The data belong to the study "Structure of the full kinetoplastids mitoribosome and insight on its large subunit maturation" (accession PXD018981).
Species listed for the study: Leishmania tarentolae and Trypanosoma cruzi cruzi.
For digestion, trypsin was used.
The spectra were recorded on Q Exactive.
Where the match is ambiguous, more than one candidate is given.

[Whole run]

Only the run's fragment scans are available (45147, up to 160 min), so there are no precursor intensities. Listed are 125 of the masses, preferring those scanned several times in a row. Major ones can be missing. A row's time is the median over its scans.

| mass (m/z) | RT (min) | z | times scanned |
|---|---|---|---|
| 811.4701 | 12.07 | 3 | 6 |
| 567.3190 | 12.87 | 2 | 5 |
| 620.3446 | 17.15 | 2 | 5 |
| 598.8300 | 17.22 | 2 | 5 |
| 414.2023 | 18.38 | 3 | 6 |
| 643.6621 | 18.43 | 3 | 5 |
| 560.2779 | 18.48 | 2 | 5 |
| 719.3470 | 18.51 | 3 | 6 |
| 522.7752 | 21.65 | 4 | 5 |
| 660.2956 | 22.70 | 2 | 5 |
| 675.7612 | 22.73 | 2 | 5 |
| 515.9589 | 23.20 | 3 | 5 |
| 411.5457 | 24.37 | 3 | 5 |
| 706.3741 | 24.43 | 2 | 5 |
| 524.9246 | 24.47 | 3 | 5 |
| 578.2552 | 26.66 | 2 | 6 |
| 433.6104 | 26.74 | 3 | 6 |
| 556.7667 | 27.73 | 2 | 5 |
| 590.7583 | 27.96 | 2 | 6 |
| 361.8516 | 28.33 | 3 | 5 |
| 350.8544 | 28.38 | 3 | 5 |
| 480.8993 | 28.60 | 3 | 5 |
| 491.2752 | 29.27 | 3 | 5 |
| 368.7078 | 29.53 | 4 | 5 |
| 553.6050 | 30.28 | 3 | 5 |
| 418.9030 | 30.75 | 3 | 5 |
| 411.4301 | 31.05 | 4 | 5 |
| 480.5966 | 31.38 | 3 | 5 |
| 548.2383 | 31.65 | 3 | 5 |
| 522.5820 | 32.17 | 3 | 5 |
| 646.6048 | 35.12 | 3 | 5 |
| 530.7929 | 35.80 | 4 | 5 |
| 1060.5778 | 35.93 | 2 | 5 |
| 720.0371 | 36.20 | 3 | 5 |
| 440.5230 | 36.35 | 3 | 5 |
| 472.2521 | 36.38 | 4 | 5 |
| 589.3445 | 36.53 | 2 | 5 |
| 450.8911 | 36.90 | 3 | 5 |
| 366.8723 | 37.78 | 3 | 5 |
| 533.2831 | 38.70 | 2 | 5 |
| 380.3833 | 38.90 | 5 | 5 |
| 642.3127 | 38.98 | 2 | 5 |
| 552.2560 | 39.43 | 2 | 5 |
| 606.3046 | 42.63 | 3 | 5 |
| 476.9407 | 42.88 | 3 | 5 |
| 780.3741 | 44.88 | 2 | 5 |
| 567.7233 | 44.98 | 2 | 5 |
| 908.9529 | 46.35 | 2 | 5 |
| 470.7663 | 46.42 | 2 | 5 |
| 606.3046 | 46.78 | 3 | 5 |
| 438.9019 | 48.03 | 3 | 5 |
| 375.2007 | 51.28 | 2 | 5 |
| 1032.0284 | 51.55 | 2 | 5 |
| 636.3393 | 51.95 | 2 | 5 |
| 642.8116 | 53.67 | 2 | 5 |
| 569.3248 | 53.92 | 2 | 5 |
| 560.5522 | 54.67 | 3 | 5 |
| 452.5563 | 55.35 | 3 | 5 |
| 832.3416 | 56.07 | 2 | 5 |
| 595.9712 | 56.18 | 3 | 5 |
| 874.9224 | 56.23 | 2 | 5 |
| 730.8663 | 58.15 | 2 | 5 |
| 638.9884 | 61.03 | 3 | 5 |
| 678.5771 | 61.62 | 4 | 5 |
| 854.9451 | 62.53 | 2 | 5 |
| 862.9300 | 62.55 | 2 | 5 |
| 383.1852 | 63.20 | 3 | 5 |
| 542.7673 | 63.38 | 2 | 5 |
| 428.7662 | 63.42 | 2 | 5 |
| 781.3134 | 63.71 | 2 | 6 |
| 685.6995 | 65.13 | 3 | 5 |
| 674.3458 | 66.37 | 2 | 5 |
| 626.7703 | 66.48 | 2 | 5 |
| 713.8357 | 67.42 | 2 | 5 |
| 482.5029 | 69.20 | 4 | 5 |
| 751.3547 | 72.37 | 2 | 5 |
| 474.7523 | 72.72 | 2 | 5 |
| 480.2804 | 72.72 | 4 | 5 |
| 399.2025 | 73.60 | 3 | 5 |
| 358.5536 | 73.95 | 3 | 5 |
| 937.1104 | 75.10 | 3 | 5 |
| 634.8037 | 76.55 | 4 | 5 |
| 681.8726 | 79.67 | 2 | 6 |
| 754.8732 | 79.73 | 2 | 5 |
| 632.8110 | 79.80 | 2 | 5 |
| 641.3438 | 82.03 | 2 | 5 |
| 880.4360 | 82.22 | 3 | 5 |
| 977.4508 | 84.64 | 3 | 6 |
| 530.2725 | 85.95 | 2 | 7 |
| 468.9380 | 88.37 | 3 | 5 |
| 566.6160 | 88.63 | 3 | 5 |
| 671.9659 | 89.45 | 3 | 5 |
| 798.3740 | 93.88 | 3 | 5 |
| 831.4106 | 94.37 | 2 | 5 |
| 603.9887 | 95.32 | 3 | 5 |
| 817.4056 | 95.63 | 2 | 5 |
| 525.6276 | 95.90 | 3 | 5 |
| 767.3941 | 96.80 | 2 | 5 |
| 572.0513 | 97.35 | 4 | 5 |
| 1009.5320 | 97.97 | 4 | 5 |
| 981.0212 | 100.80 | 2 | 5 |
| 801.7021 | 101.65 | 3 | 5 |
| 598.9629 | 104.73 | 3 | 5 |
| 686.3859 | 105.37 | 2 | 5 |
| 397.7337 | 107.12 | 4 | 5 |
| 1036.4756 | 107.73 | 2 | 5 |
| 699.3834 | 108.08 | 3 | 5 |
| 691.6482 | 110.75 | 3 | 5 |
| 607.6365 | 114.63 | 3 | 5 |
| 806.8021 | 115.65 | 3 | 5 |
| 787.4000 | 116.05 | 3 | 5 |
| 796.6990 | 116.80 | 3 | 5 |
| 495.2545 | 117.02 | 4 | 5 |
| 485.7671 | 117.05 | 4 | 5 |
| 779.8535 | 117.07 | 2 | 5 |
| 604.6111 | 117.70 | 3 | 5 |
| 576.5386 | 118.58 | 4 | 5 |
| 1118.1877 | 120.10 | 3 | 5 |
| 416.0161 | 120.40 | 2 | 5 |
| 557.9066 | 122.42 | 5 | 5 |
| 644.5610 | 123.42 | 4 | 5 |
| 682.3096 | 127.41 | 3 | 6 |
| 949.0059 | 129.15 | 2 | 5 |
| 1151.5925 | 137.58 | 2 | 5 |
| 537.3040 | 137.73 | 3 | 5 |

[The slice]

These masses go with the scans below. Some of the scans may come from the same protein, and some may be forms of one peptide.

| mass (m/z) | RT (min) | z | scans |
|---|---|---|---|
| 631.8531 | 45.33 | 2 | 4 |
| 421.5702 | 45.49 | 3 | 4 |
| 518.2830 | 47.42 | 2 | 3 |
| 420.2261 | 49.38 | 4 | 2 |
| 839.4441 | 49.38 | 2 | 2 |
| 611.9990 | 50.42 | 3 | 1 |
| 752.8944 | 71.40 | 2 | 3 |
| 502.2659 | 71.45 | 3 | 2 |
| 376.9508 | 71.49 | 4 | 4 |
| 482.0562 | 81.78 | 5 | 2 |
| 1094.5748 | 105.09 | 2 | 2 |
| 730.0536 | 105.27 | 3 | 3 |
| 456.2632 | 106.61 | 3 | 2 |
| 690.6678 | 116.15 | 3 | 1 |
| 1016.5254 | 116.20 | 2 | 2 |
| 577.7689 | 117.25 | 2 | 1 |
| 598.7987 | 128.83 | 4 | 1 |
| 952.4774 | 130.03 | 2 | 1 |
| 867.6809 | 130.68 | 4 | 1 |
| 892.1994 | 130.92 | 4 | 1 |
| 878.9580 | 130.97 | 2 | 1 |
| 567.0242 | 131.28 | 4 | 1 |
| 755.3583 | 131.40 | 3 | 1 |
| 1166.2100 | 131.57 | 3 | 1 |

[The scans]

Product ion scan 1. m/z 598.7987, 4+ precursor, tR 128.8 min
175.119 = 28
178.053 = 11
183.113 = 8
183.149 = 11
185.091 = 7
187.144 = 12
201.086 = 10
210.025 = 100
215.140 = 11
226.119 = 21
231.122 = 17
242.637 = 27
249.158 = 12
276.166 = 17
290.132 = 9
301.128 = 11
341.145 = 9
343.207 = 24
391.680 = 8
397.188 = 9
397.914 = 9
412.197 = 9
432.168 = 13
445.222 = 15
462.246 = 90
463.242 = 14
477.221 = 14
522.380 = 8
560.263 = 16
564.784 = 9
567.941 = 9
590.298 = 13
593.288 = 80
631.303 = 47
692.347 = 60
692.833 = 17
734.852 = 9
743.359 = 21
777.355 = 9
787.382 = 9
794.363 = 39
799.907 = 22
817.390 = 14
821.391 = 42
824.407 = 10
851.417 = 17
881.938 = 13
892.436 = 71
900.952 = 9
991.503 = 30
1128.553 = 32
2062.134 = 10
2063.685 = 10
Best candidate: KNWMAYLDNKHVAEVMWTR, probability 99%
Protein: Uncharacterized protein (C3747_22g313, A0A2V2X822, Trypanosoma cruzi)
Peak labels: 175.119 -> y1, 201.086 -> internal AE, 226.119 -> b2-NH3, 276.166 -> y2, 301.128 -> internal NW, 412.197 -> b3-NH3, 432.168 -> internal NWM, 445.222 -> y3-NH3, 462.246 -> y3, 560.263 -> b4, 564.784 -> y9^2, 593.288 -> y4, 631.303 -> b5, 692.347 -> y5, 692.833 -> b11-NH3^2, 734.852 -> y12-NH3^2, 743.359 -> y12^2, 794.363 -> b6, 799.907 -> y13^2, 821.391 -> y6, 892.436 -> y7, 991.503 -> y8, 1128.553 -> y9

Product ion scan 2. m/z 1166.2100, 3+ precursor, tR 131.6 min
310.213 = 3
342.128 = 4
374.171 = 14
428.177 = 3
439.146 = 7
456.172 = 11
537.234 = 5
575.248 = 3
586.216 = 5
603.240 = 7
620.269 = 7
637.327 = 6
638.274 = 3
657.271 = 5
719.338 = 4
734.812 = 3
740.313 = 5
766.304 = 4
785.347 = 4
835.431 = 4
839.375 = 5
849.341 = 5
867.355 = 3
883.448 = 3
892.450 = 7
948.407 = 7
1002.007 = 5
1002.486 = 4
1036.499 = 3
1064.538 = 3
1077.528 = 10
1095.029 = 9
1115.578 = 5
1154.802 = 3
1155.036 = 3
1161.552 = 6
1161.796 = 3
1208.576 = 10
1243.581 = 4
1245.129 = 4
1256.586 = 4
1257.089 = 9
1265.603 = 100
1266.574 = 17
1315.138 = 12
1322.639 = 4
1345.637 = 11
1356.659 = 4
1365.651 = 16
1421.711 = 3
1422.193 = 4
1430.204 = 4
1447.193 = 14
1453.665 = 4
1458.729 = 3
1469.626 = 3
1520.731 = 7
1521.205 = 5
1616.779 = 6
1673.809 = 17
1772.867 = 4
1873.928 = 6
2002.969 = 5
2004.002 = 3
Best candidate: DNPEFYTVPEDSVETVGGTLHMGQGPTPTTYR as its M+1 isotope, probability 99%
Protein: Uncharacterized protein (C3747_22g313, A0A2V2X822, Trypanosoma cruzi)
Peak labels: 342.128 -> internal PED, 374.171 -> internal PEF, 428.177 -> a4, 439.146 -> b4-NH3, 456.172 -> b4, 537.234 -> internal PEFY, 575.248 -> a5, 586.216 -> b5-NH3, 603.240 -> b5, 637.327 -> y5, 657.271 -> internal PEDSVE, 766.304 -> b6, 835.431 -> y7, 849.341 -> b7-H2O, 867.355 -> b7, 892.450 -> y8, 948.407 -> b8-H2O, 1002.486 -> y9-H2O, 1077.528 -> y10, 1095.029 -> y21^2, 1208.576 -> y11, 1256.586 -> y24-H2O^2, 1257.089 -> y24-NH3^2, 1265.603 -> y24^2, 1315.138 -> y25^2, 1345.637 -> y12, 1356.659 -> y26-H2O^2, 1365.651 -> y26^2, 1447.193 -> y27^2, 1458.729 -> y13, 1520.731 -> y28^2, 1616.779 -> y15, 1673.809 -> y16, 1772.867 -> y17, 1873.928 -> y18, 2002.969 -> y19

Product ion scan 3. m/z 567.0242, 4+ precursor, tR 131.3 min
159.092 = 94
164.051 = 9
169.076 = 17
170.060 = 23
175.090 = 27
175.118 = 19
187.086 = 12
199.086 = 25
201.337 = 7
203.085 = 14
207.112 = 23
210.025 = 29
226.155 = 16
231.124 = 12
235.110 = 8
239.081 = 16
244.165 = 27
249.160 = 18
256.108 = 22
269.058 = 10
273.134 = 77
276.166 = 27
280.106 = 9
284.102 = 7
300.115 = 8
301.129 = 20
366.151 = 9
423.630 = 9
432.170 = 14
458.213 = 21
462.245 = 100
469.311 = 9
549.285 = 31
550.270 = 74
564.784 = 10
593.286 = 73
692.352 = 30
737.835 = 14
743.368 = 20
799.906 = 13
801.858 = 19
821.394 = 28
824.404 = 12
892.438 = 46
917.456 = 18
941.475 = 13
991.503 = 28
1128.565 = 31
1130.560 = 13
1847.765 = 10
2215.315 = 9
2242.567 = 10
Best candidate: NWMAYLDNKHVAEVMWTR as its M+1 isotope, probability 99%
Protein: Uncharacterized protein (C3747_22g313, A0A2V2X822, Trypanosoma cruzi)
Peak labels: 159.092 -> immonium W, 175.090 -> internal MA-CO, 175.118 -> y1, 203.085 -> internal MA, 207.112 -> internal AY-CO, 235.110 -> internal AY, 273.134 -> a2, 276.166 -> y2, 284.102 -> b2-NH3, 301.129 -> b2, 366.151 -> internal MAY, 432.170 -> b3, 458.213 -> b11^3, 462.245 -> y3, 564.784 -> y9^2, 593.286 -> y4, 692.352 -> y5, 743.368 -> y12^2, 799.906 -> y13^2, 821.394 -> y6, 892.438 -> y7, 991.503 -> y8, 1128.565 -> y9

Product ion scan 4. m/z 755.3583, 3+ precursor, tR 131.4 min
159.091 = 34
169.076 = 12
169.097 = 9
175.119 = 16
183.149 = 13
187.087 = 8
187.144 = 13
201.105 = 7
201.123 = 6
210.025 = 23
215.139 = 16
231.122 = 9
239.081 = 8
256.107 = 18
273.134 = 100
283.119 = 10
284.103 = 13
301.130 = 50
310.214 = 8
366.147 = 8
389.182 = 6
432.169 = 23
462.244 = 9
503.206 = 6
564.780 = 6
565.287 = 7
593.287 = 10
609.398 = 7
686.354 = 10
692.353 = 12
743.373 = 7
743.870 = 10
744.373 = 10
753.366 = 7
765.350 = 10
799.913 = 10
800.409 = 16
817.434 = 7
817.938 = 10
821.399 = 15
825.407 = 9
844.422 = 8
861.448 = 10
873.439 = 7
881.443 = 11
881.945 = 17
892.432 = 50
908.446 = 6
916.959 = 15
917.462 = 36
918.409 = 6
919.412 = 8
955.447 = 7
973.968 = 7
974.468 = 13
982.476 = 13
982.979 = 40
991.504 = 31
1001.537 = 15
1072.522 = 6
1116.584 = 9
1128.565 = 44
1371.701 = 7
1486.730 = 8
Relative to scan 1, this peptide measures about 128.11 Da lighter. Shared peaks include that scan's y5, y6, y7, y8, y9, y9^2, y12^2 and y13^2.
Best candidate: NWMAYLDNKHVAEVMWTR, probability 90%
Protein: Uncharacterized protein (C3747_22g313, A0A2V2X822, Trypanosoma cruzi)
Peak labels: 159.091 -> immonium W, 175.119 -> y1, 273.134 -> a2, 283.119 -> b2-H2O, 284.103 -> b2-NH3, 301.130 -> b2, 366.147 -> internal MAY, 432.169 -> b3, 462.244 -> y3, 503.206 -> b4, 564.780 -> y9^2, 593.287 -> y4, 692.353 -> y5, 743.373 -> y12^2, 743.870 -> y12^2 M+1, 744.373 -> y12^2 M+2, 799.913 -> y13^2, 800.409 -> y13^2 M+1, 821.399 -> y6, 881.443 -> y14^2, 881.945 -> y14^2 M+1, 892.432 -> y7, 908.446 -> y15-NH3^2, 916.959 -> y15^2, 973.968 -> y16-NH3^2, 974.468 -> y8-NH3, 982.476 -> y16^2, 991.504 -> y8, 1128.565 -> y9

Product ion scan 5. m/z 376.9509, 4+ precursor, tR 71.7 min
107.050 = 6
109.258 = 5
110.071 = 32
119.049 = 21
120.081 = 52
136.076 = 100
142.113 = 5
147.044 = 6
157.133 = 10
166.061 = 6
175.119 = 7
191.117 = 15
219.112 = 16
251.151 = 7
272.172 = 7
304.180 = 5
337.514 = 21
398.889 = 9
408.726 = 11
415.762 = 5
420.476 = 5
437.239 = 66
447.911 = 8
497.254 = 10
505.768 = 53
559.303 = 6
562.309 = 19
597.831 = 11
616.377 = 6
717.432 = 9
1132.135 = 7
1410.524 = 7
Best candidate: YFALHGPQYRPR, probability 99%
Protein: Uncharacterized protein (C3747_22g313, A0A2V2X822, Trypanosoma cruzi)
Peak labels: 110.071 -> immonium H, 120.081 -> immonium F, 136.076 -> immonium Y, 175.119 -> y1, 191.117 -> internal FA-CO, 219.112 -> internal FA, 251.151 -> internal LH, 272.172 -> y2, 337.514 -> y8^3, 398.889 -> y10^3, 408.726 -> y6^2, 437.239 -> y7^2, 447.911 -> y11^3, 497.254 -> y8-NH3^2, 505.768 -> y8^2, 562.309 -> y9^2, 597.831 -> y10^2

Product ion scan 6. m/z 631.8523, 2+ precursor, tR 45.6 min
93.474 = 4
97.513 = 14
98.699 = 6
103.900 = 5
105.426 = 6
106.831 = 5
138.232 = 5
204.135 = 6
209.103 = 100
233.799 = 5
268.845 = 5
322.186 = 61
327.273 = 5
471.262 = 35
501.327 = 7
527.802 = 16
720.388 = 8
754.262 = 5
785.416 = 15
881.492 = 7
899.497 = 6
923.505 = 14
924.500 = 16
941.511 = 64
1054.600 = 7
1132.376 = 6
Best candidate: AHIPVDEVRAR, probability 90%
Protein: Uncharacterized protein (C3747_22g313, A0A2V2X822, Trypanosoma cruzi)
Peak labels: 209.103 -> b2, 322.186 -> b3, 471.262 -> y8^2, 501.327 -> y4, 527.802 -> y9^2, 923.505 -> y8-H2O, 924.500 -> y8-NH3, 941.511 -> y8, 1054.600 -> y9

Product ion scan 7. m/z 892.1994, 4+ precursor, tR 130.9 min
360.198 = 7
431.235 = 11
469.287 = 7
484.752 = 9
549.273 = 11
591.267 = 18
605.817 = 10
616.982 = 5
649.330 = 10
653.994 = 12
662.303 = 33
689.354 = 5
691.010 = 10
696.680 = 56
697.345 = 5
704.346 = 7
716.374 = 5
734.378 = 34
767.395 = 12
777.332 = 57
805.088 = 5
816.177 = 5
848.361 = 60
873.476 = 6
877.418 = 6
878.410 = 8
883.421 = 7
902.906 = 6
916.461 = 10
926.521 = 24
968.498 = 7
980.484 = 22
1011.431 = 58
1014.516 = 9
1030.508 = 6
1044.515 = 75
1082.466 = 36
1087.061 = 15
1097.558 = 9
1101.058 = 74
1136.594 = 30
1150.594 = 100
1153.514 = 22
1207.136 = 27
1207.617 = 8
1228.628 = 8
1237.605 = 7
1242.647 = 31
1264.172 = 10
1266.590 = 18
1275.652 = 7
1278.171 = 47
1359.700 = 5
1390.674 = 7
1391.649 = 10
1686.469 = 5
Best candidate: VRVNPC(cam)LEELSSYRQQQLVLAAYADAC(cam)AQGR, probability 99%
Protein: Uncharacterized protein (C3747_22g313, A0A2V2X822, Trypanosoma cruzi)
Peak labels: 360.198 -> y3, 431.235 -> y4, 469.287 -> b4, 484.752 -> b8^2, 549.273 -> b9^2, 591.267 -> y5, 605.817 -> b10^2, 649.330 -> b11^2, 653.994 -> b16^3, 662.303 -> y6, 696.680 -> b17^3, 734.378 -> b18^3, 767.395 -> b19^3, 777.332 -> y7, 805.088 -> b20^3, 848.361 -> y8, 916.461 -> b15^2, 968.498 -> b8, 980.484 -> b16^2, 1011.431 -> y9, 1044.515 -> b17^2, 1082.466 -> y10, 1101.058 -> b18^2, 1150.594 -> b19^2, 1153.514 -> y11, 1207.136 -> b20^2, 1242.647 -> b21^2, 1266.590 -> y12, 1278.171 -> b22^2, 1359.700 -> b23^2

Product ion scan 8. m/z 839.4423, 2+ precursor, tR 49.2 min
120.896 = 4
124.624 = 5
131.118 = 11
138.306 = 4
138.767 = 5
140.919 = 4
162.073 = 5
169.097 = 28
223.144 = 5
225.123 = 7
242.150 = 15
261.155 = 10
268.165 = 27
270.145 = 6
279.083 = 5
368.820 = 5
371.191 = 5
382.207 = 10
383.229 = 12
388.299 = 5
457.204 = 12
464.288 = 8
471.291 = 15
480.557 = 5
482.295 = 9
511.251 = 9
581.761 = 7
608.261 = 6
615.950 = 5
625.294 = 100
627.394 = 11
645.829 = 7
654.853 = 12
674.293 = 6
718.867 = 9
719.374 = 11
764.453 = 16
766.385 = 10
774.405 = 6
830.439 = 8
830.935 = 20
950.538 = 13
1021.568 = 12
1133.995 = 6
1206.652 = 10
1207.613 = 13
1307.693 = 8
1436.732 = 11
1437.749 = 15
Best candidate: LQETGQAWHRPINK, probability 99%
Protein: Uncharacterized protein (C3747_22g313, A0A2V2X822, Trypanosoma cruzi)
Peak labels: 225.123 -> b2-NH3, 242.150 -> b2, 261.155 -> y2, 371.191 -> b3, 471.291 -> y4, 511.251 -> b5-H2O, 627.394 -> y5, 645.829 -> y11-NH3^2, 718.867 -> y12^2, 719.374 -> y12^2 M+1, 764.453 -> y6, 766.385 -> b13^2, 830.439 -> prec-H2O^2, 830.935 -> prec-NH3^2, 950.538 -> y7, 1021.568 -> y8, 1206.652 -> y10, 1207.613 -> b10, 1307.693 -> y11, 1436.732 -> y12

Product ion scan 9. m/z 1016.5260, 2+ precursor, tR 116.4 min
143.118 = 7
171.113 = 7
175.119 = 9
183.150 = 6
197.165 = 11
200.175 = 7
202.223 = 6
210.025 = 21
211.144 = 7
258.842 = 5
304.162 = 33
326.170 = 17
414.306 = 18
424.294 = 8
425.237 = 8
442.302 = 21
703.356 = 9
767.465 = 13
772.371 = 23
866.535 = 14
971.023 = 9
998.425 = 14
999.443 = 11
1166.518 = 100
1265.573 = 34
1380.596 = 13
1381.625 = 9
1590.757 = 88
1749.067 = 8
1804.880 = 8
Best candidate: KVTLPLDVPAPYTSMDER, probability 90%
Protein: Uncharacterized protein (C3747_22g313, A0A2V2X822, Trypanosoma cruzi)
Peak labels: 175.119 -> y1, 200.175 -> a2, 211.144 -> b2-NH3, 304.162 -> y2, 326.170 -> internal PLD, 414.306 -> a4, 424.294 -> b4-H2O, 425.237 -> internal PLDV, 442.302 -> b4, 767.465 -> b7, 866.535 -> b8, 998.425 -> y8, 1166.518 -> y10, 1265.573 -> y11, 1380.596 -> y12, 1590.757 -> y14, 1804.880 -> y16

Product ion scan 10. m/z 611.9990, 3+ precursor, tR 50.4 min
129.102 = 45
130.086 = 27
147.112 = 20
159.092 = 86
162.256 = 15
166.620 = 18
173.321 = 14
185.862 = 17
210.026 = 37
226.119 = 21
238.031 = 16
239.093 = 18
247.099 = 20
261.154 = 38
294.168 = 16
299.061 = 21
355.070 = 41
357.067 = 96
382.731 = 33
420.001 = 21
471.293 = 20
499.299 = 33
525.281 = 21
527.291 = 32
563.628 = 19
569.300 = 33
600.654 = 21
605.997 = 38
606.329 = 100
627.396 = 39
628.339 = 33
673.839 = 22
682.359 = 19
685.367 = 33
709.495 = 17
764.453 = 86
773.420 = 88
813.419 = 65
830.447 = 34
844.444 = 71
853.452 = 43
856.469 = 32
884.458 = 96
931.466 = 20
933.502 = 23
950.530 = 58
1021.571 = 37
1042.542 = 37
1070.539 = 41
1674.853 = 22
Compared with scan 8, the neutral mass is about 156.11 Da heavier. Recurring here: scan 8's y2, y4, y5, y6, y7 and y8. Moved by the same mass, divided by the ion's charge: that scan's b3 to 527.291 (b4 here), b13^2 to 844.444 (b14^2 here).
Best candidate: RLQETGQAWHRPINK, probability 99%
Protein: Uncharacterized protein (C3747_22g313, A0A2V2X822, Trypanosoma cruzi)
Peak labels: 129.102 -> y1-H2O, 130.086 -> y1-NH3, 147.112 -> y1, 159.092 -> immonium W, 261.154 -> y2, 294.168 -> internal HR, 382.731 -> y6^2, 471.293 -> y4, 499.299 -> a4, 527.291 -> b4, 605.997 -> prec-H2O^3, 606.329 -> prec-NH3^3, 627.396 -> y5, 628.339 -> b5, 673.839 -> b11-NH3^2, 682.359 -> b11^2, 685.367 -> b6, 764.453 -> y6, 813.419 -> b7, 830.447 -> y14-H2O^2, 844.444 -> b14^2, 856.469 -> a8, 884.458 -> b8, 933.502 -> y7-NH3, 950.530 -> y7, 1021.571 -> y8, 1042.542 -> a9, 1070.539 -> b9

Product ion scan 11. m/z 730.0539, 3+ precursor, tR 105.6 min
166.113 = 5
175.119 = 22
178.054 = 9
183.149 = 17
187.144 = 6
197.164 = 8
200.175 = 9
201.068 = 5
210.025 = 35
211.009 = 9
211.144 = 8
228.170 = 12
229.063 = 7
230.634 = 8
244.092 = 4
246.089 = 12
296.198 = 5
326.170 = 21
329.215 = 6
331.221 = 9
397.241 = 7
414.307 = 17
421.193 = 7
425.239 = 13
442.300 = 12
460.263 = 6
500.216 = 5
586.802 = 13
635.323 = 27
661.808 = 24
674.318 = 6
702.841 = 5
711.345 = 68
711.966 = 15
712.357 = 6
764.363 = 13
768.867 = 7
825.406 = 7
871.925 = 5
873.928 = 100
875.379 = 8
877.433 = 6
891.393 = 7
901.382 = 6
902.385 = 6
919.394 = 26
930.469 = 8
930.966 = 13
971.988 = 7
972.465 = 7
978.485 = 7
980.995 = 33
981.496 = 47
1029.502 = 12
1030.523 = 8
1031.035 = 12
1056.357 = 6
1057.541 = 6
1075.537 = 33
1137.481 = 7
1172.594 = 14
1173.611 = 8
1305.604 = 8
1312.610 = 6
Compared with scan 9, the neutral mass is about 156.10 Da heavier. The peaks in common include that scan's b4 and y1. Moved by the same mass: scan 9's y2 to 460.263 (y3 here).
Best candidate: KVTLPLDVPAPYTSMDERR, probability 99%
Protein: Uncharacterized protein (C3747_22g313, A0A2V2X822, Trypanosoma cruzi)
Peak labels: 166.113 -> y2^2, 175.119 -> y1, 200.175 -> a2, 211.144 -> b2-NH3, 228.170 -> b2, 230.634 -> y3^2, 326.170 -> internal PLD, 329.215 -> b3, 331.221 -> y2, 414.307 -> a4, 425.239 -> internal PLDV, 442.300 -> b4, 460.263 -> y3, 661.808 -> y11^2, 702.841 -> y12-NH3^2, 711.345 -> y12^2, 768.867 -> y13^2, 825.406 -> y14^2, 873.928 -> y15^2, 930.469 -> y16^2, 930.966 -> y16^2 M+1, 971.988 -> y17-H2O^2, 972.465 -> y17-NH3^2, 980.995 -> y17^2, 981.496 -> y17^2 M+1, 1030.523 -> y18^2, 1137.481 -> y9-NH3, 1305.604 -> y11-NH3

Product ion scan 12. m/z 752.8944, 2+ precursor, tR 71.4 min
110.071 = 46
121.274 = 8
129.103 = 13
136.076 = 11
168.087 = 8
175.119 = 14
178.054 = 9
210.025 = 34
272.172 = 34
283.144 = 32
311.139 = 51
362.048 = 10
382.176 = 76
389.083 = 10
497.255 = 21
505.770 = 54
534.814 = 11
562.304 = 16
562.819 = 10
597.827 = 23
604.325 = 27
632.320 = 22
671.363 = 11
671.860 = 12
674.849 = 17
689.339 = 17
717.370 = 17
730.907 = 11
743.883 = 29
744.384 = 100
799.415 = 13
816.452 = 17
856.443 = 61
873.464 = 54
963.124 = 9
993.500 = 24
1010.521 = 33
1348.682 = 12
Same neutral mass as scan 5, at another charge and at about the same time. The peaks in common include that scan's y1, y2, y8^2, y9^2 and y10^2.
Best candidate: YFALHGPQYRPR, probability 99%
Protein: Uncharacterized protein (C3747_22g313, A0A2V2X822, Trypanosoma cruzi)
Peak labels: 110.071 -> immonium H, 136.076 -> immonium Y, 175.119 -> y1, 272.172 -> y2, 283.144 -> a2, 311.139 -> b2, 382.176 -> b3, 497.255 -> y8-NH3^2, 505.770 -> y8^2, 562.304 -> y9^2, 597.827 -> y10^2, 604.325 -> a5, 632.320 -> b5, 671.363 -> y11^2, 671.860 -> y11^2 M+1, 689.339 -> b6, 743.883 -> prec-H2O^2, 744.384 -> prec-NH3^2, 799.415 -> y6-NH3, 816.452 -> y6, 856.443 -> y7-NH3, 873.464 -> y7, 993.500 -> y8-NH3, 1010.521 -> y8

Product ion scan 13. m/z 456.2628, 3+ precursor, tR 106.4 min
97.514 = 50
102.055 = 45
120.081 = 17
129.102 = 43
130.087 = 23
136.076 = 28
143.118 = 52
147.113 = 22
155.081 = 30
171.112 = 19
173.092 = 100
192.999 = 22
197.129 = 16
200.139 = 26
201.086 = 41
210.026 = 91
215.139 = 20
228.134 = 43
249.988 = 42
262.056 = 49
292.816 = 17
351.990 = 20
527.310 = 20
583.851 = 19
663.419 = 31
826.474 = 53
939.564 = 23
Best candidate: AEINIYKQFLK, probability 99%
Protein: Uncharacterized protein (C3747_22g313, A0A2V2X822, Trypanosoma cruzi)
Peak labels: 102.055 -> immonium E, 120.081 -> immonium F, 129.102 -> y1-H2O, 130.087 -> y1-NH3, 136.076 -> immonium Y, 147.113 -> y1, 173.092 -> a2, 201.086 -> b2, 527.310 -> y8^2, 583.851 -> y9^2, 663.419 -> y5, 826.474 -> y6, 939.564 -> y7

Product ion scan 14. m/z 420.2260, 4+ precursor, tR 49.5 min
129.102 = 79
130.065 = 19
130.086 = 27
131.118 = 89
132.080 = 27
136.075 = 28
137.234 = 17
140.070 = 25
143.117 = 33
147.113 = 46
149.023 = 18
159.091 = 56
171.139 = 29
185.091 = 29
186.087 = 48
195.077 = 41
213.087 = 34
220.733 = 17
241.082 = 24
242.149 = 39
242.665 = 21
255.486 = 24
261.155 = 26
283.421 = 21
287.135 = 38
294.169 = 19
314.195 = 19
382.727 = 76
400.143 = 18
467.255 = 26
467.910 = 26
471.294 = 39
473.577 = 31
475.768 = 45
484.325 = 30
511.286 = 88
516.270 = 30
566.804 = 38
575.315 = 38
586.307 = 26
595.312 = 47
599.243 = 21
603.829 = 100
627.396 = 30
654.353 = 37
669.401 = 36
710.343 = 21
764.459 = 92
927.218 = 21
The same neutral mass as scan 8, in a different charge state and at about the same time. Shared peaks include that scan's b2, y2, y4, y5 and y6.
Best candidate: LQETGQAWHRPINK, probability 99%
Protein: Uncharacterized protein (C3747_22g313, A0A2V2X822, Trypanosoma cruzi)
Peak labels: 129.102 -> y1-H2O, 130.086 -> y1-NH3, 147.113 -> y1, 159.091 -> immonium W, 186.087 -> internal GQ, 242.149 -> b2, 255.486 -> y6^3, 261.155 -> y2, 287.135 -> internal TGQ, 314.195 -> y5^2, 382.727 -> y6^2, 467.255 -> y7-NH3^2, 471.294 -> y4, 475.768 -> y7^2, 511.286 -> y8^2, 566.804 -> y9-NH3^2, 575.315 -> y9^2, 595.312 -> y10-NH3^2, 603.829 -> y10^2, 627.396 -> y5, 654.353 -> y11^2, 710.343 -> b7-H2O, 764.459 -> y6

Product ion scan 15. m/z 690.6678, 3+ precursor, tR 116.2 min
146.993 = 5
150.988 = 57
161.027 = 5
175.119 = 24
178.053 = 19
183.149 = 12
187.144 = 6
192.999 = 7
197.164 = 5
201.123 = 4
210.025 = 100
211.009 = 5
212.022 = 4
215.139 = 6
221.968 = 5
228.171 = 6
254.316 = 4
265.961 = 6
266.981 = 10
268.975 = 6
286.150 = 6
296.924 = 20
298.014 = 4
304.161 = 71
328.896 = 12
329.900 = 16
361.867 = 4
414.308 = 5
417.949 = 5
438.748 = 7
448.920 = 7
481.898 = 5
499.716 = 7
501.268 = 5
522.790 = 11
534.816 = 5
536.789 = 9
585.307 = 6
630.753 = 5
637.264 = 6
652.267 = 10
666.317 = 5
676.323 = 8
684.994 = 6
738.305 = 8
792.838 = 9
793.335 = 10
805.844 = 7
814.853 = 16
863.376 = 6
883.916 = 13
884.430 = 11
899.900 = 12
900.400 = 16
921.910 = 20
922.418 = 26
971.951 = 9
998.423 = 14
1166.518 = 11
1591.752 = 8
Relative to scan 9, this peptide measures about 37.94 Da heavier. Shared peaks include that scan's y1, y2, y8 and y10.
Best candidate: KVTLPLDVPAPYTSMDER, carrying a calcium ion in place of two protons (+37.947 Da) at an undetermined site, probability 90%
Protein: Uncharacterized protein (C3747_22g313, A0A2V2X822, Trypanosoma cruzi)
Peak labels: 175.119 -> y1, 228.171 -> b2, 286.150 -> y2-H2O, 304.161 -> y2, 499.716 -> y8^2, 501.268 -> b9^2, 536.789 -> b10^2, 585.307 -> b11^2, 637.264 -> y5, 684.994 -> prec-NH3^3, 738.305 -> y6, 805.844 -> y14-H2O^2, 814.853 -> y14^2, 883.916 -> b16^2, 921.910 -> y16^2, 922.418 -> y16^2 M+1, 998.423 -> y8, 1166.518 -> y10

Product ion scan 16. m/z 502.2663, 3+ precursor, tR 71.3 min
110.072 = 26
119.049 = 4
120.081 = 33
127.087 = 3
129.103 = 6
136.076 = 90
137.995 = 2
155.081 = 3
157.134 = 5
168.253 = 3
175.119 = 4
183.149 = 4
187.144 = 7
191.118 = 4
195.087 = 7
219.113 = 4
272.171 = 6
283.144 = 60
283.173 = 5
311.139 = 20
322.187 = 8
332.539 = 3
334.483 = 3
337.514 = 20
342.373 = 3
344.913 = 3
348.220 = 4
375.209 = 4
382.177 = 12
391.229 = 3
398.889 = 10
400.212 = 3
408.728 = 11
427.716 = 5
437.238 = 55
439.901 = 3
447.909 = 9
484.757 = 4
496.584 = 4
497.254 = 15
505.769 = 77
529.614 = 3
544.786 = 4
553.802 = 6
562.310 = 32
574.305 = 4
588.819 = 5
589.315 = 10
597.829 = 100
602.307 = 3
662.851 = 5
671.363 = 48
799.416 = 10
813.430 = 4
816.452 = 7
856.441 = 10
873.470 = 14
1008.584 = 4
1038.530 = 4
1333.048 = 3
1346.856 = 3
Same neutral mass as scan 5, in a different charge state and at about the same time. The peaks in common include scan 5's y2, y6^2, y7^2, y8^2, y9^2, y10^2, y10^3 and y11^3.
Best candidate: YFALHGPQYRPR, probability 99%
Protein: Uncharacterized protein (C3747_22g313, A0A2V2X822, Trypanosoma cruzi)
Peak labels: 110.072 -> immonium H, 120.081 -> immonium F, 127.087 -> internal GP-CO, 136.076 -> immonium Y, 155.081 -> internal GP, 175.119 -> y1, 191.118 -> internal FA-CO, 195.087 -> internal HG, 219.113 -> internal FA, 272.171 -> y2, 283.144 -> a2, 311.139 -> b2, 322.187 -> internal ALH, 375.209 -> y9^3, 382.177 -> b3, 398.889 -> y10^3, 400.212 -> y6-NH3^2, 408.728 -> y6^2, 437.238 -> y7^2, 447.909 -> y11^3, 497.254 -> y8-NH3^2, 505.769 -> y8^2, 553.802 -> y9-NH3^2, 562.310 -> y9^2, 574.305 -> y4-NH3, 589.315 -> y10-NH3^2, 597.829 -> y10^2, 662.851 -> y11-NH3^2, 671.363 -> y11^2, 799.416 -> y6-NH3, 816.452 -> y6, 856.441 -> y7-NH3, 873.470 -> y7

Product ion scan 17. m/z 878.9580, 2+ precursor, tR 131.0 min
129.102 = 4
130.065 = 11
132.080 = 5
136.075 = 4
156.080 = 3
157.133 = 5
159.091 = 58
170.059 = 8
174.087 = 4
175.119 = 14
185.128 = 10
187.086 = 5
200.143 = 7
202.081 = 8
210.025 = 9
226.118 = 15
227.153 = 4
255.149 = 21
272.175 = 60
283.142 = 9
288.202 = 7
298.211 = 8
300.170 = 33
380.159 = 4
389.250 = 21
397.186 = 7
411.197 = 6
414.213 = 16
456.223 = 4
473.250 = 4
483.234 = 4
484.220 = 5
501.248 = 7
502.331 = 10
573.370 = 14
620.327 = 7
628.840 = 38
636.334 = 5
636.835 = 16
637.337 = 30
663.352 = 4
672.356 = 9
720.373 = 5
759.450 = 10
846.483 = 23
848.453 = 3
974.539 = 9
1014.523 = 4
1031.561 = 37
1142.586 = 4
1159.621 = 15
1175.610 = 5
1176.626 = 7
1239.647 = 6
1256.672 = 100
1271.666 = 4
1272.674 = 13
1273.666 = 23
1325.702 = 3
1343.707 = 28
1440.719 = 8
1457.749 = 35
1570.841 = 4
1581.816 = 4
Best candidate: WLNSPQGQSWALTLR, probability 99%
Protein: Uncharacterized protein (C3747_22g313, A0A2V2X822, Trypanosoma cruzi)
Peak labels: 157.133 -> internal AL-CO, 159.091 -> immonium W, 174.087 -> internal NS-CO, 175.119 -> y1, 185.128 -> internal AL, 202.081 -> internal NS, 226.118 -> internal PQ, 272.175 -> a2, 283.142 -> internal PQG, 288.202 -> y2, 300.170 -> b2, 389.250 -> y3, 397.186 -> b3-NH3, 411.197 -> internal PQGQ, 414.213 -> b3, 473.250 -> a4, 483.234 -> b4-H2O, 484.220 -> b4-NH3, 501.248 -> b4, 502.331 -> y4, 573.370 -> y5, 620.327 -> y11-NH3^2, 628.840 -> y11^2, 663.352 -> y12-H2O^2, 672.356 -> y12^2, 720.373 -> y13-H2O^2, 759.450 -> y6, 846.483 -> y7, 974.539 -> y8, 1031.561 -> y9, 1142.586 -> y10-NH3, 1159.621 -> y10, 1239.647 -> y11-NH3, 1256.672 -> y11, 1325.702 -> y12-H2O, 1343.707 -> y12, 1440.719 -> y13-NH3, 1457.749 -> y13, 1570.841 -> y14

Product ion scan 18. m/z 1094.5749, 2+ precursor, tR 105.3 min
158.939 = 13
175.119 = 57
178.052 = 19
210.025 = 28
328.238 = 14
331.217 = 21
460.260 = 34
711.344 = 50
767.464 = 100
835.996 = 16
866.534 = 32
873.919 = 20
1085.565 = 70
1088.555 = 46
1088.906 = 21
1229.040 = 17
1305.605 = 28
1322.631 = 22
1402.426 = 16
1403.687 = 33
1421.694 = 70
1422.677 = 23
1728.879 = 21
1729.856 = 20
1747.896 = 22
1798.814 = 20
Same neutral mass as scan 11, at another charge and at about the same time. The peaks in common include that scan's y1, y2, y3, y12^2 and y15^2.
Best candidate: KVTLPLDVPAPYTSMDERR, probability 90%
Protein: Uncharacterized protein (C3747_22g313, A0A2V2X822, Trypanosoma cruzi)
Peak labels: 175.119 -> y1, 331.217 -> y2, 460.260 -> y3, 711.344 -> y12^2, 767.464 -> b7, 866.534 -> b8, 873.919 -> y15^2, 1085.565 -> prec-H2O^2, 1305.605 -> y11-NH3, 1322.631 -> y11, 1403.687 -> y12-H2O, 1421.694 -> y12, 1728.879 -> b16

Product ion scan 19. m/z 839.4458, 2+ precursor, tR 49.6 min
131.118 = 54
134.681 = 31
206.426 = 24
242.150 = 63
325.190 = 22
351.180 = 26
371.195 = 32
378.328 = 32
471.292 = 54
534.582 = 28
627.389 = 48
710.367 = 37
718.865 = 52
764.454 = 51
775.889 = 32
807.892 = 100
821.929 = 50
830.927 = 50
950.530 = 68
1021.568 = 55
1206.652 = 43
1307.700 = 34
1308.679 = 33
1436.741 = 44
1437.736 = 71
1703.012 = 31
Same neutral mass as scan 14, at another charge and at about the same time. The peaks in common include that scan's b2, y4, y5 and y6.
Best candidate: LQETGQAWHRPINK, probability 99%
Protein: Uncharacterized protein (C3747_22g313, A0A2V2X822, Trypanosoma cruzi)
Peak labels: 242.150 -> b2, 325.190 -> internal PIN, 371.195 -> b3, 471.292 -> y4, 627.389 -> y5, 710.367 -> y12-NH3^2, 718.865 -> y12^2, 764.454 -> y6, 830.927 -> prec-NH3^2, 950.530 -> y7, 1021.568 -> y8, 1206.652 -> y10, 1307.700 -> y11, 1436.741 -> y12, 1437.736 -> y12 M+1

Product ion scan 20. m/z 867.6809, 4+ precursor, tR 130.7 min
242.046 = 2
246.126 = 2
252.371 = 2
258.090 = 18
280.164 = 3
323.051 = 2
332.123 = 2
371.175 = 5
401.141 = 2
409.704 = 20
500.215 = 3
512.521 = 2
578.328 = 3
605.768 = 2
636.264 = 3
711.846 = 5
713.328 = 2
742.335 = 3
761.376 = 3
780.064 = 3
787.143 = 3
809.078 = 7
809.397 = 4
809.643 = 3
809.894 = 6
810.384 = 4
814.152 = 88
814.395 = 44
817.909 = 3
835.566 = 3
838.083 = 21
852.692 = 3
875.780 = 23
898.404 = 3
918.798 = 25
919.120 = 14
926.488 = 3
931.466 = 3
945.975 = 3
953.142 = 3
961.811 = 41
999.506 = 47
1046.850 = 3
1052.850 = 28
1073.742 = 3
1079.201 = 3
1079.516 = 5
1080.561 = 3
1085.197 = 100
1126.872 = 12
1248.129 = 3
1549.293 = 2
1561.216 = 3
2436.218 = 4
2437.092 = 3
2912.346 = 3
Best candidate: VNPC(cam)LEELSSYRQQQLVLAAYADAC(cam)AQGRR as its M+1 isotope, probability 90%
Protein: Uncharacterized protein (C3747_22g313, A0A2V2X822, Trypanosoma cruzi)
Peak labels: 258.090 -> internal PC(cam), 371.175 -> internal PC(cam)L, 409.704 -> y7^2, 500.215 -> internal PC(cam)LE, 711.846 -> y13^2, 713.328 -> b6, 761.376 -> y14^2, 780.064 -> y20^3, 809.078 -> y21^3, 809.397 -> y15-NH3^2, 809.894 -> y15-NH3^2 M+1, 814.152 -> y28^4, 817.909 -> y15^2, 838.083 -> y22^3, 875.780 -> y23^3, 918.798 -> y24^3, 945.975 -> y17^2, 961.811 -> y25^3, 999.506 -> y26^3, 1052.850 -> y27^3, 1085.197 -> y28^3, 1248.129 -> y22-NH3^2

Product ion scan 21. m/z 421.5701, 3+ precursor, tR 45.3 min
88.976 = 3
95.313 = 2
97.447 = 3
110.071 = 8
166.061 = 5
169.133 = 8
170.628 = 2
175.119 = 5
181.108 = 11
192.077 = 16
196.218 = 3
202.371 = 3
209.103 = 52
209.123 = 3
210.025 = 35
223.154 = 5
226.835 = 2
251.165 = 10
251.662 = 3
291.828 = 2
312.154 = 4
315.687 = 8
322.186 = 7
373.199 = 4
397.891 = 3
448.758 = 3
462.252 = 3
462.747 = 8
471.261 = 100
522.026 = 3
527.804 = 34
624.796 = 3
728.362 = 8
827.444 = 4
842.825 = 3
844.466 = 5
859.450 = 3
Same neutral mass as scan 6, at another charge and at about the same time. Recurring here: scan 6's b2, b3, y8^2 and y9^2.
Best candidate: AHIPVDEVRAR, probability 99%
Protein: Uncharacterized protein (C3747_22g313, A0A2V2X822, Trypanosoma cruzi)
Peak labels: 110.071 -> immonium H, 175.119 -> y1, 181.108 -> a2, 209.103 -> b2, 251.165 -> y4^2, 312.154 -> internal PVD, 315.687 -> y5^2, 322.186 -> b3, 373.199 -> y6^2, 397.891 -> y10^3, 462.252 -> y8-H2O^2, 462.747 -> y8-NH3^2, 471.261 -> y8^2, 527.804 -> y9^2, 728.362 -> y6-NH3, 827.444 -> y7-NH3, 844.466 -> y7

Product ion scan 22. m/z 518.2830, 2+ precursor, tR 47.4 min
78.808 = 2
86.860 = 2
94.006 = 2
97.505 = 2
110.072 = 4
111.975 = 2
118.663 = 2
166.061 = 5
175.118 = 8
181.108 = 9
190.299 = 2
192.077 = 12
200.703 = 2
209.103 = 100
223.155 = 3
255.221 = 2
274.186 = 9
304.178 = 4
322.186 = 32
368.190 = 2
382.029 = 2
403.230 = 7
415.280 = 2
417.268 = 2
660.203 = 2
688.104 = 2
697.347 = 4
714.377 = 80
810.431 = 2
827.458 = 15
Against scan 21, the neutral mass is about 227.14 Da lighter. The peaks in common include scan 21's b2, b3 and y1.
Best candidate: AHIPVDEVR, probability 99%
Protein: Uncharacterized protein (C3747_22g313, A0A2V2X822, Trypanosoma cruzi)
Peak labels: 110.072 -> immonium H, 175.118 -> y1, 181.108 -> a2, 209.103 -> b2, 274.186 -> y2, 304.178 -> b3-H2O, 322.186 -> b3, 403.230 -> y3, 697.347 -> y6-NH3, 714.377 -> y6, 810.431 -> y7-NH3, 827.458 -> y7

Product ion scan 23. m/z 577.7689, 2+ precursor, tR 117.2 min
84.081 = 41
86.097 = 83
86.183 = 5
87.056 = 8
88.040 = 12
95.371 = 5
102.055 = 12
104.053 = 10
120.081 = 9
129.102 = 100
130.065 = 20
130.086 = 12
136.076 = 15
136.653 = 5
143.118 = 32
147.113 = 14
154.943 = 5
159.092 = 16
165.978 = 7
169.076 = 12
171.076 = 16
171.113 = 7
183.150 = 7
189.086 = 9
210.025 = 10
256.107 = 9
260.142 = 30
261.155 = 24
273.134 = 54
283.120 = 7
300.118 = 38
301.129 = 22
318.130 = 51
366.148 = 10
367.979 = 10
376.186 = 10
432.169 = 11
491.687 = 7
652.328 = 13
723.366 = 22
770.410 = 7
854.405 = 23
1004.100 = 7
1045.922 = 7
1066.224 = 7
Best candidate: NWMAYLDNK, probability 99%
Protein: Uncharacterized protein (C3747_22g313, A0A2V2X822, Trypanosoma cruzi)
Peak labels: 84.081 -> immonium K-NH3, 86.097 -> immonium L/I, 87.056 -> a1, 88.040 -> immonium D, 104.053 -> immonium M, 129.102 -> y1-H2O, 130.086 -> y1-NH3, 136.076 -> immonium Y, 147.113 -> y1, 159.092 -> immonium W, 261.155 -> y2, 273.134 -> a2, 283.120 -> b2-H2O, 301.129 -> b2, 366.148 -> internal MAY, 376.186 -> y3, 432.169 -> b3, 652.328 -> y5, 723.366 -> y6, 854.405 -> y7

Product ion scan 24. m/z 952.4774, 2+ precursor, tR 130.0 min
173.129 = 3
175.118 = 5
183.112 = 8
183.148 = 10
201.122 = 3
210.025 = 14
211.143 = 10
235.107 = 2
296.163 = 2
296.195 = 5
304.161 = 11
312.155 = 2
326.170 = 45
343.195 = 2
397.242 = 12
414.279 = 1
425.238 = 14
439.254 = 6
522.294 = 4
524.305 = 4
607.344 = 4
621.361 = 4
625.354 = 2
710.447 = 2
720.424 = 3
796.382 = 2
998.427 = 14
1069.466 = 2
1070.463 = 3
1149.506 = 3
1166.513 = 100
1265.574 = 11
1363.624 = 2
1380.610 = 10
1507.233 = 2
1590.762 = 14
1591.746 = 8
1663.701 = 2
Compared with scan 9, this peptide measures about 128.10 Da lighter. The peaks in common include that scan's y1, y2, y8, y10, y11, y12 and y14.
Best candidate: VTLPLDVPAPYTSMDER, probability 99%
Protein: Uncharacterized protein (C3747_22g313, A0A2V2X822, Trypanosoma cruzi)
Peak labels: 173.129 -> a2, 175.118 -> y1, 183.112 -> b2-H2O, 183.148 -> internal LP-CO, 201.122 -> b2, 211.143 -> internal LP, 296.195 -> b3-H2O, 304.161 -> y2, 312.155 -> internal DVP, 326.170 -> internal PLD, 425.238 -> internal PLDV, 439.254 -> internal LPLD, 522.294 -> internal PLDVP, 621.361 -> b6-H2O, 720.424 -> b7-H2O, 998.427 -> y8, 1069.466 -> y9, 1070.463 -> y9 M+1, 1149.506 -> y10-NH3, 1166.513 -> y10, 1265.574 -> y11, 1380.610 -> y12, 1590.762 -> y14

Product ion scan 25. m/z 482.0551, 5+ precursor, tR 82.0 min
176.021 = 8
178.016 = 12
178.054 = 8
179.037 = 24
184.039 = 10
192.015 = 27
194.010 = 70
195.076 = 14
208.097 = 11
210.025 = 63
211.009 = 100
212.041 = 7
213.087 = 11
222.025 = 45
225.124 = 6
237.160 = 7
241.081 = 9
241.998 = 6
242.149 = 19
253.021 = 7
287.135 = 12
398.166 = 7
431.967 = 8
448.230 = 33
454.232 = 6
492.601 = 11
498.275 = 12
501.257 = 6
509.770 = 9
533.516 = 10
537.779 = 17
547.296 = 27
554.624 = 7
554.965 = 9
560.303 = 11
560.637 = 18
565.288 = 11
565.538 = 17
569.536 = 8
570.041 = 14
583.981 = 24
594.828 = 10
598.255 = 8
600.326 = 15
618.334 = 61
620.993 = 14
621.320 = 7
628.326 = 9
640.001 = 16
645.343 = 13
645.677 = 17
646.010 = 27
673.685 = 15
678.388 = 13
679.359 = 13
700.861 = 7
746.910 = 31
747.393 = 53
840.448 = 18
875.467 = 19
Relative to scan 14, this peptide measures about 728.36 Da heavier. The peaks in common include scan 14's b2. Moved by the same mass, divided by the ion's charge: scan 14's y1 to 875.467 (y7 here), y5^2 to 678.388 (y11^2 here), y6^2 to 746.910 (y12^2 here), y6^3 to 498.275 (y12^3 here).
Best candidate: LQETGQAWHRPINKEAVSRW, probability 99%
Protein: Uncharacterized protein (C3747_22g313, A0A2V2X822, Trypanosoma cruzi)
Peak labels: 225.124 -> b2-NH3, 242.149 -> b2, 287.135 -> internal TGQ, 448.230 -> y3, 454.232 -> b4-H2O, 498.275 -> y12^3, 547.296 -> y4, 560.303 -> y13^3, 560.637 -> y13^3 M+1, 583.981 -> y14^3, 600.326 -> y10^2, 618.334 -> y5, 645.677 -> y16^3, 646.010 -> y16^3 M+1, 678.388 -> y11^2, 679.359 -> y17^3, 700.861 -> b12-NH3^2, 746.910 -> y12^2, 875.467 -> y7

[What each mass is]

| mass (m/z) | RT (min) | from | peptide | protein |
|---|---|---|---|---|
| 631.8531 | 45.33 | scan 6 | AHIPVDEVRAR | Uncharacterized protein (A0A2V2X822) |
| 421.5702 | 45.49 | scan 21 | AHIPVDEVRAR | Uncharacterized protein (A0A2V2X822) |
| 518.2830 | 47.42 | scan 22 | AHIPVDEVR | Uncharacterized protein (A0A2V2X822) |
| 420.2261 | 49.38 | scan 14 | LQETGQAWHRPINK | Uncharacterized protein (A0A2V2X822) |
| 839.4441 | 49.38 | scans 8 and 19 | LQETGQAWHRPINK | Uncharacterized protein (A0A2V2X822) |
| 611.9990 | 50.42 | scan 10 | RLQETGQAWHRPINK | Uncharacterized protein (A0A2V2X822) |
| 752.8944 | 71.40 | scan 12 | YFALHGPQYRPR | Uncharacterized protein (A0A2V2X822) |
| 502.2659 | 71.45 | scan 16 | YFALHGPQYRPR | Uncharacterized protein (A0A2V2X822) |
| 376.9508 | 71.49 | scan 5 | YFALHGPQYRPR | Uncharacterized protein (A0A2V2X822) |
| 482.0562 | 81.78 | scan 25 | LQETGQAWHRPINKEAVSRW | Uncharacterized protein (A0A2V2X822) |
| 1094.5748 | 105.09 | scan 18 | KVTLPLDVPAPYTSMDERR | Uncharacterized protein (A0A2V2X822) |
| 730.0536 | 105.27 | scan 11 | KVTLPLDVPAPYTSMDERR | Uncharacterized protein (A0A2V2X822) |
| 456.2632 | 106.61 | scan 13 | AEINIYKQFLK | Uncharacterized protein (A0A2V2X822) |
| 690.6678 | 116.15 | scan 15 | KVTLPLDVPAPYTSMDER and a calcium ion in place of two protons (+37.947 Da), position not fixed by the fragments | Uncharacterized protein (A0A2V2X822) |
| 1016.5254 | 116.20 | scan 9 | KVTLPLDVPAPYTSMDER | Uncharacterized protein (A0A2V2X822) |
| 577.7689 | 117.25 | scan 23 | NWMAYLDNK | Uncharacterized protein (A0A2V2X822) |
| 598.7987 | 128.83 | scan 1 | KNWMAYLDNKHVAEVMWTR | Uncharacterized protein (A0A2V2X822) |
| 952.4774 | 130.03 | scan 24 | VTLPLDVPAPYTSMDER | Uncharacterized protein (A0A2V2X822) |
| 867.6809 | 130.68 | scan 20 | VNPC(cam)LEELSSYRQQQLVLAAYADAC(cam)AQGRR as its M+1 isotope | Uncharacterized protein (A0A2V2X822) |
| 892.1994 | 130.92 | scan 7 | VRVNPC(cam)LEELSSYRQQQLVLAAYADAC(cam)AQGR | Uncharacterized protein (A0A2V2X822) |
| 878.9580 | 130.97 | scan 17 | WLNSPQGQSWALTLR | Uncharacterized protein (A0A2V2X822) |
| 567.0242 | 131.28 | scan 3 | NWMAYLDNKHVAEVMWTR as its M+1 isotope | Uncharacterized protein (A0A2V2X822) |
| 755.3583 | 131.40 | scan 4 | NWMAYLDNKHVAEVMWTR | Uncharacterized protein (A0A2V2X822) |
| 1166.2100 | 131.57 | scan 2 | DNPEFYTVPEDSVETVGGTLHMGQGPTPTTYR as its M+1 isotope | Uncharacterized protein (A0A2V2X822) |

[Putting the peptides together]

- Scans 1, 2, 3, 4, 5, 6, 7, 8, 9, 10, 11, 12, 13, 14, 15, 16, 17, 18, 19, 20, 21, 22, 23, 24 and 25: 17 peptides of Uncharacterized protein (C3747_22g313, A0A2V2X822, Trypanosoma cruzi). These scans cover residues 73-104, 109-119, 130-161, 168-178, 185-199, 203-214, 221-239, 243-261 and 273-293 of its 293 residues.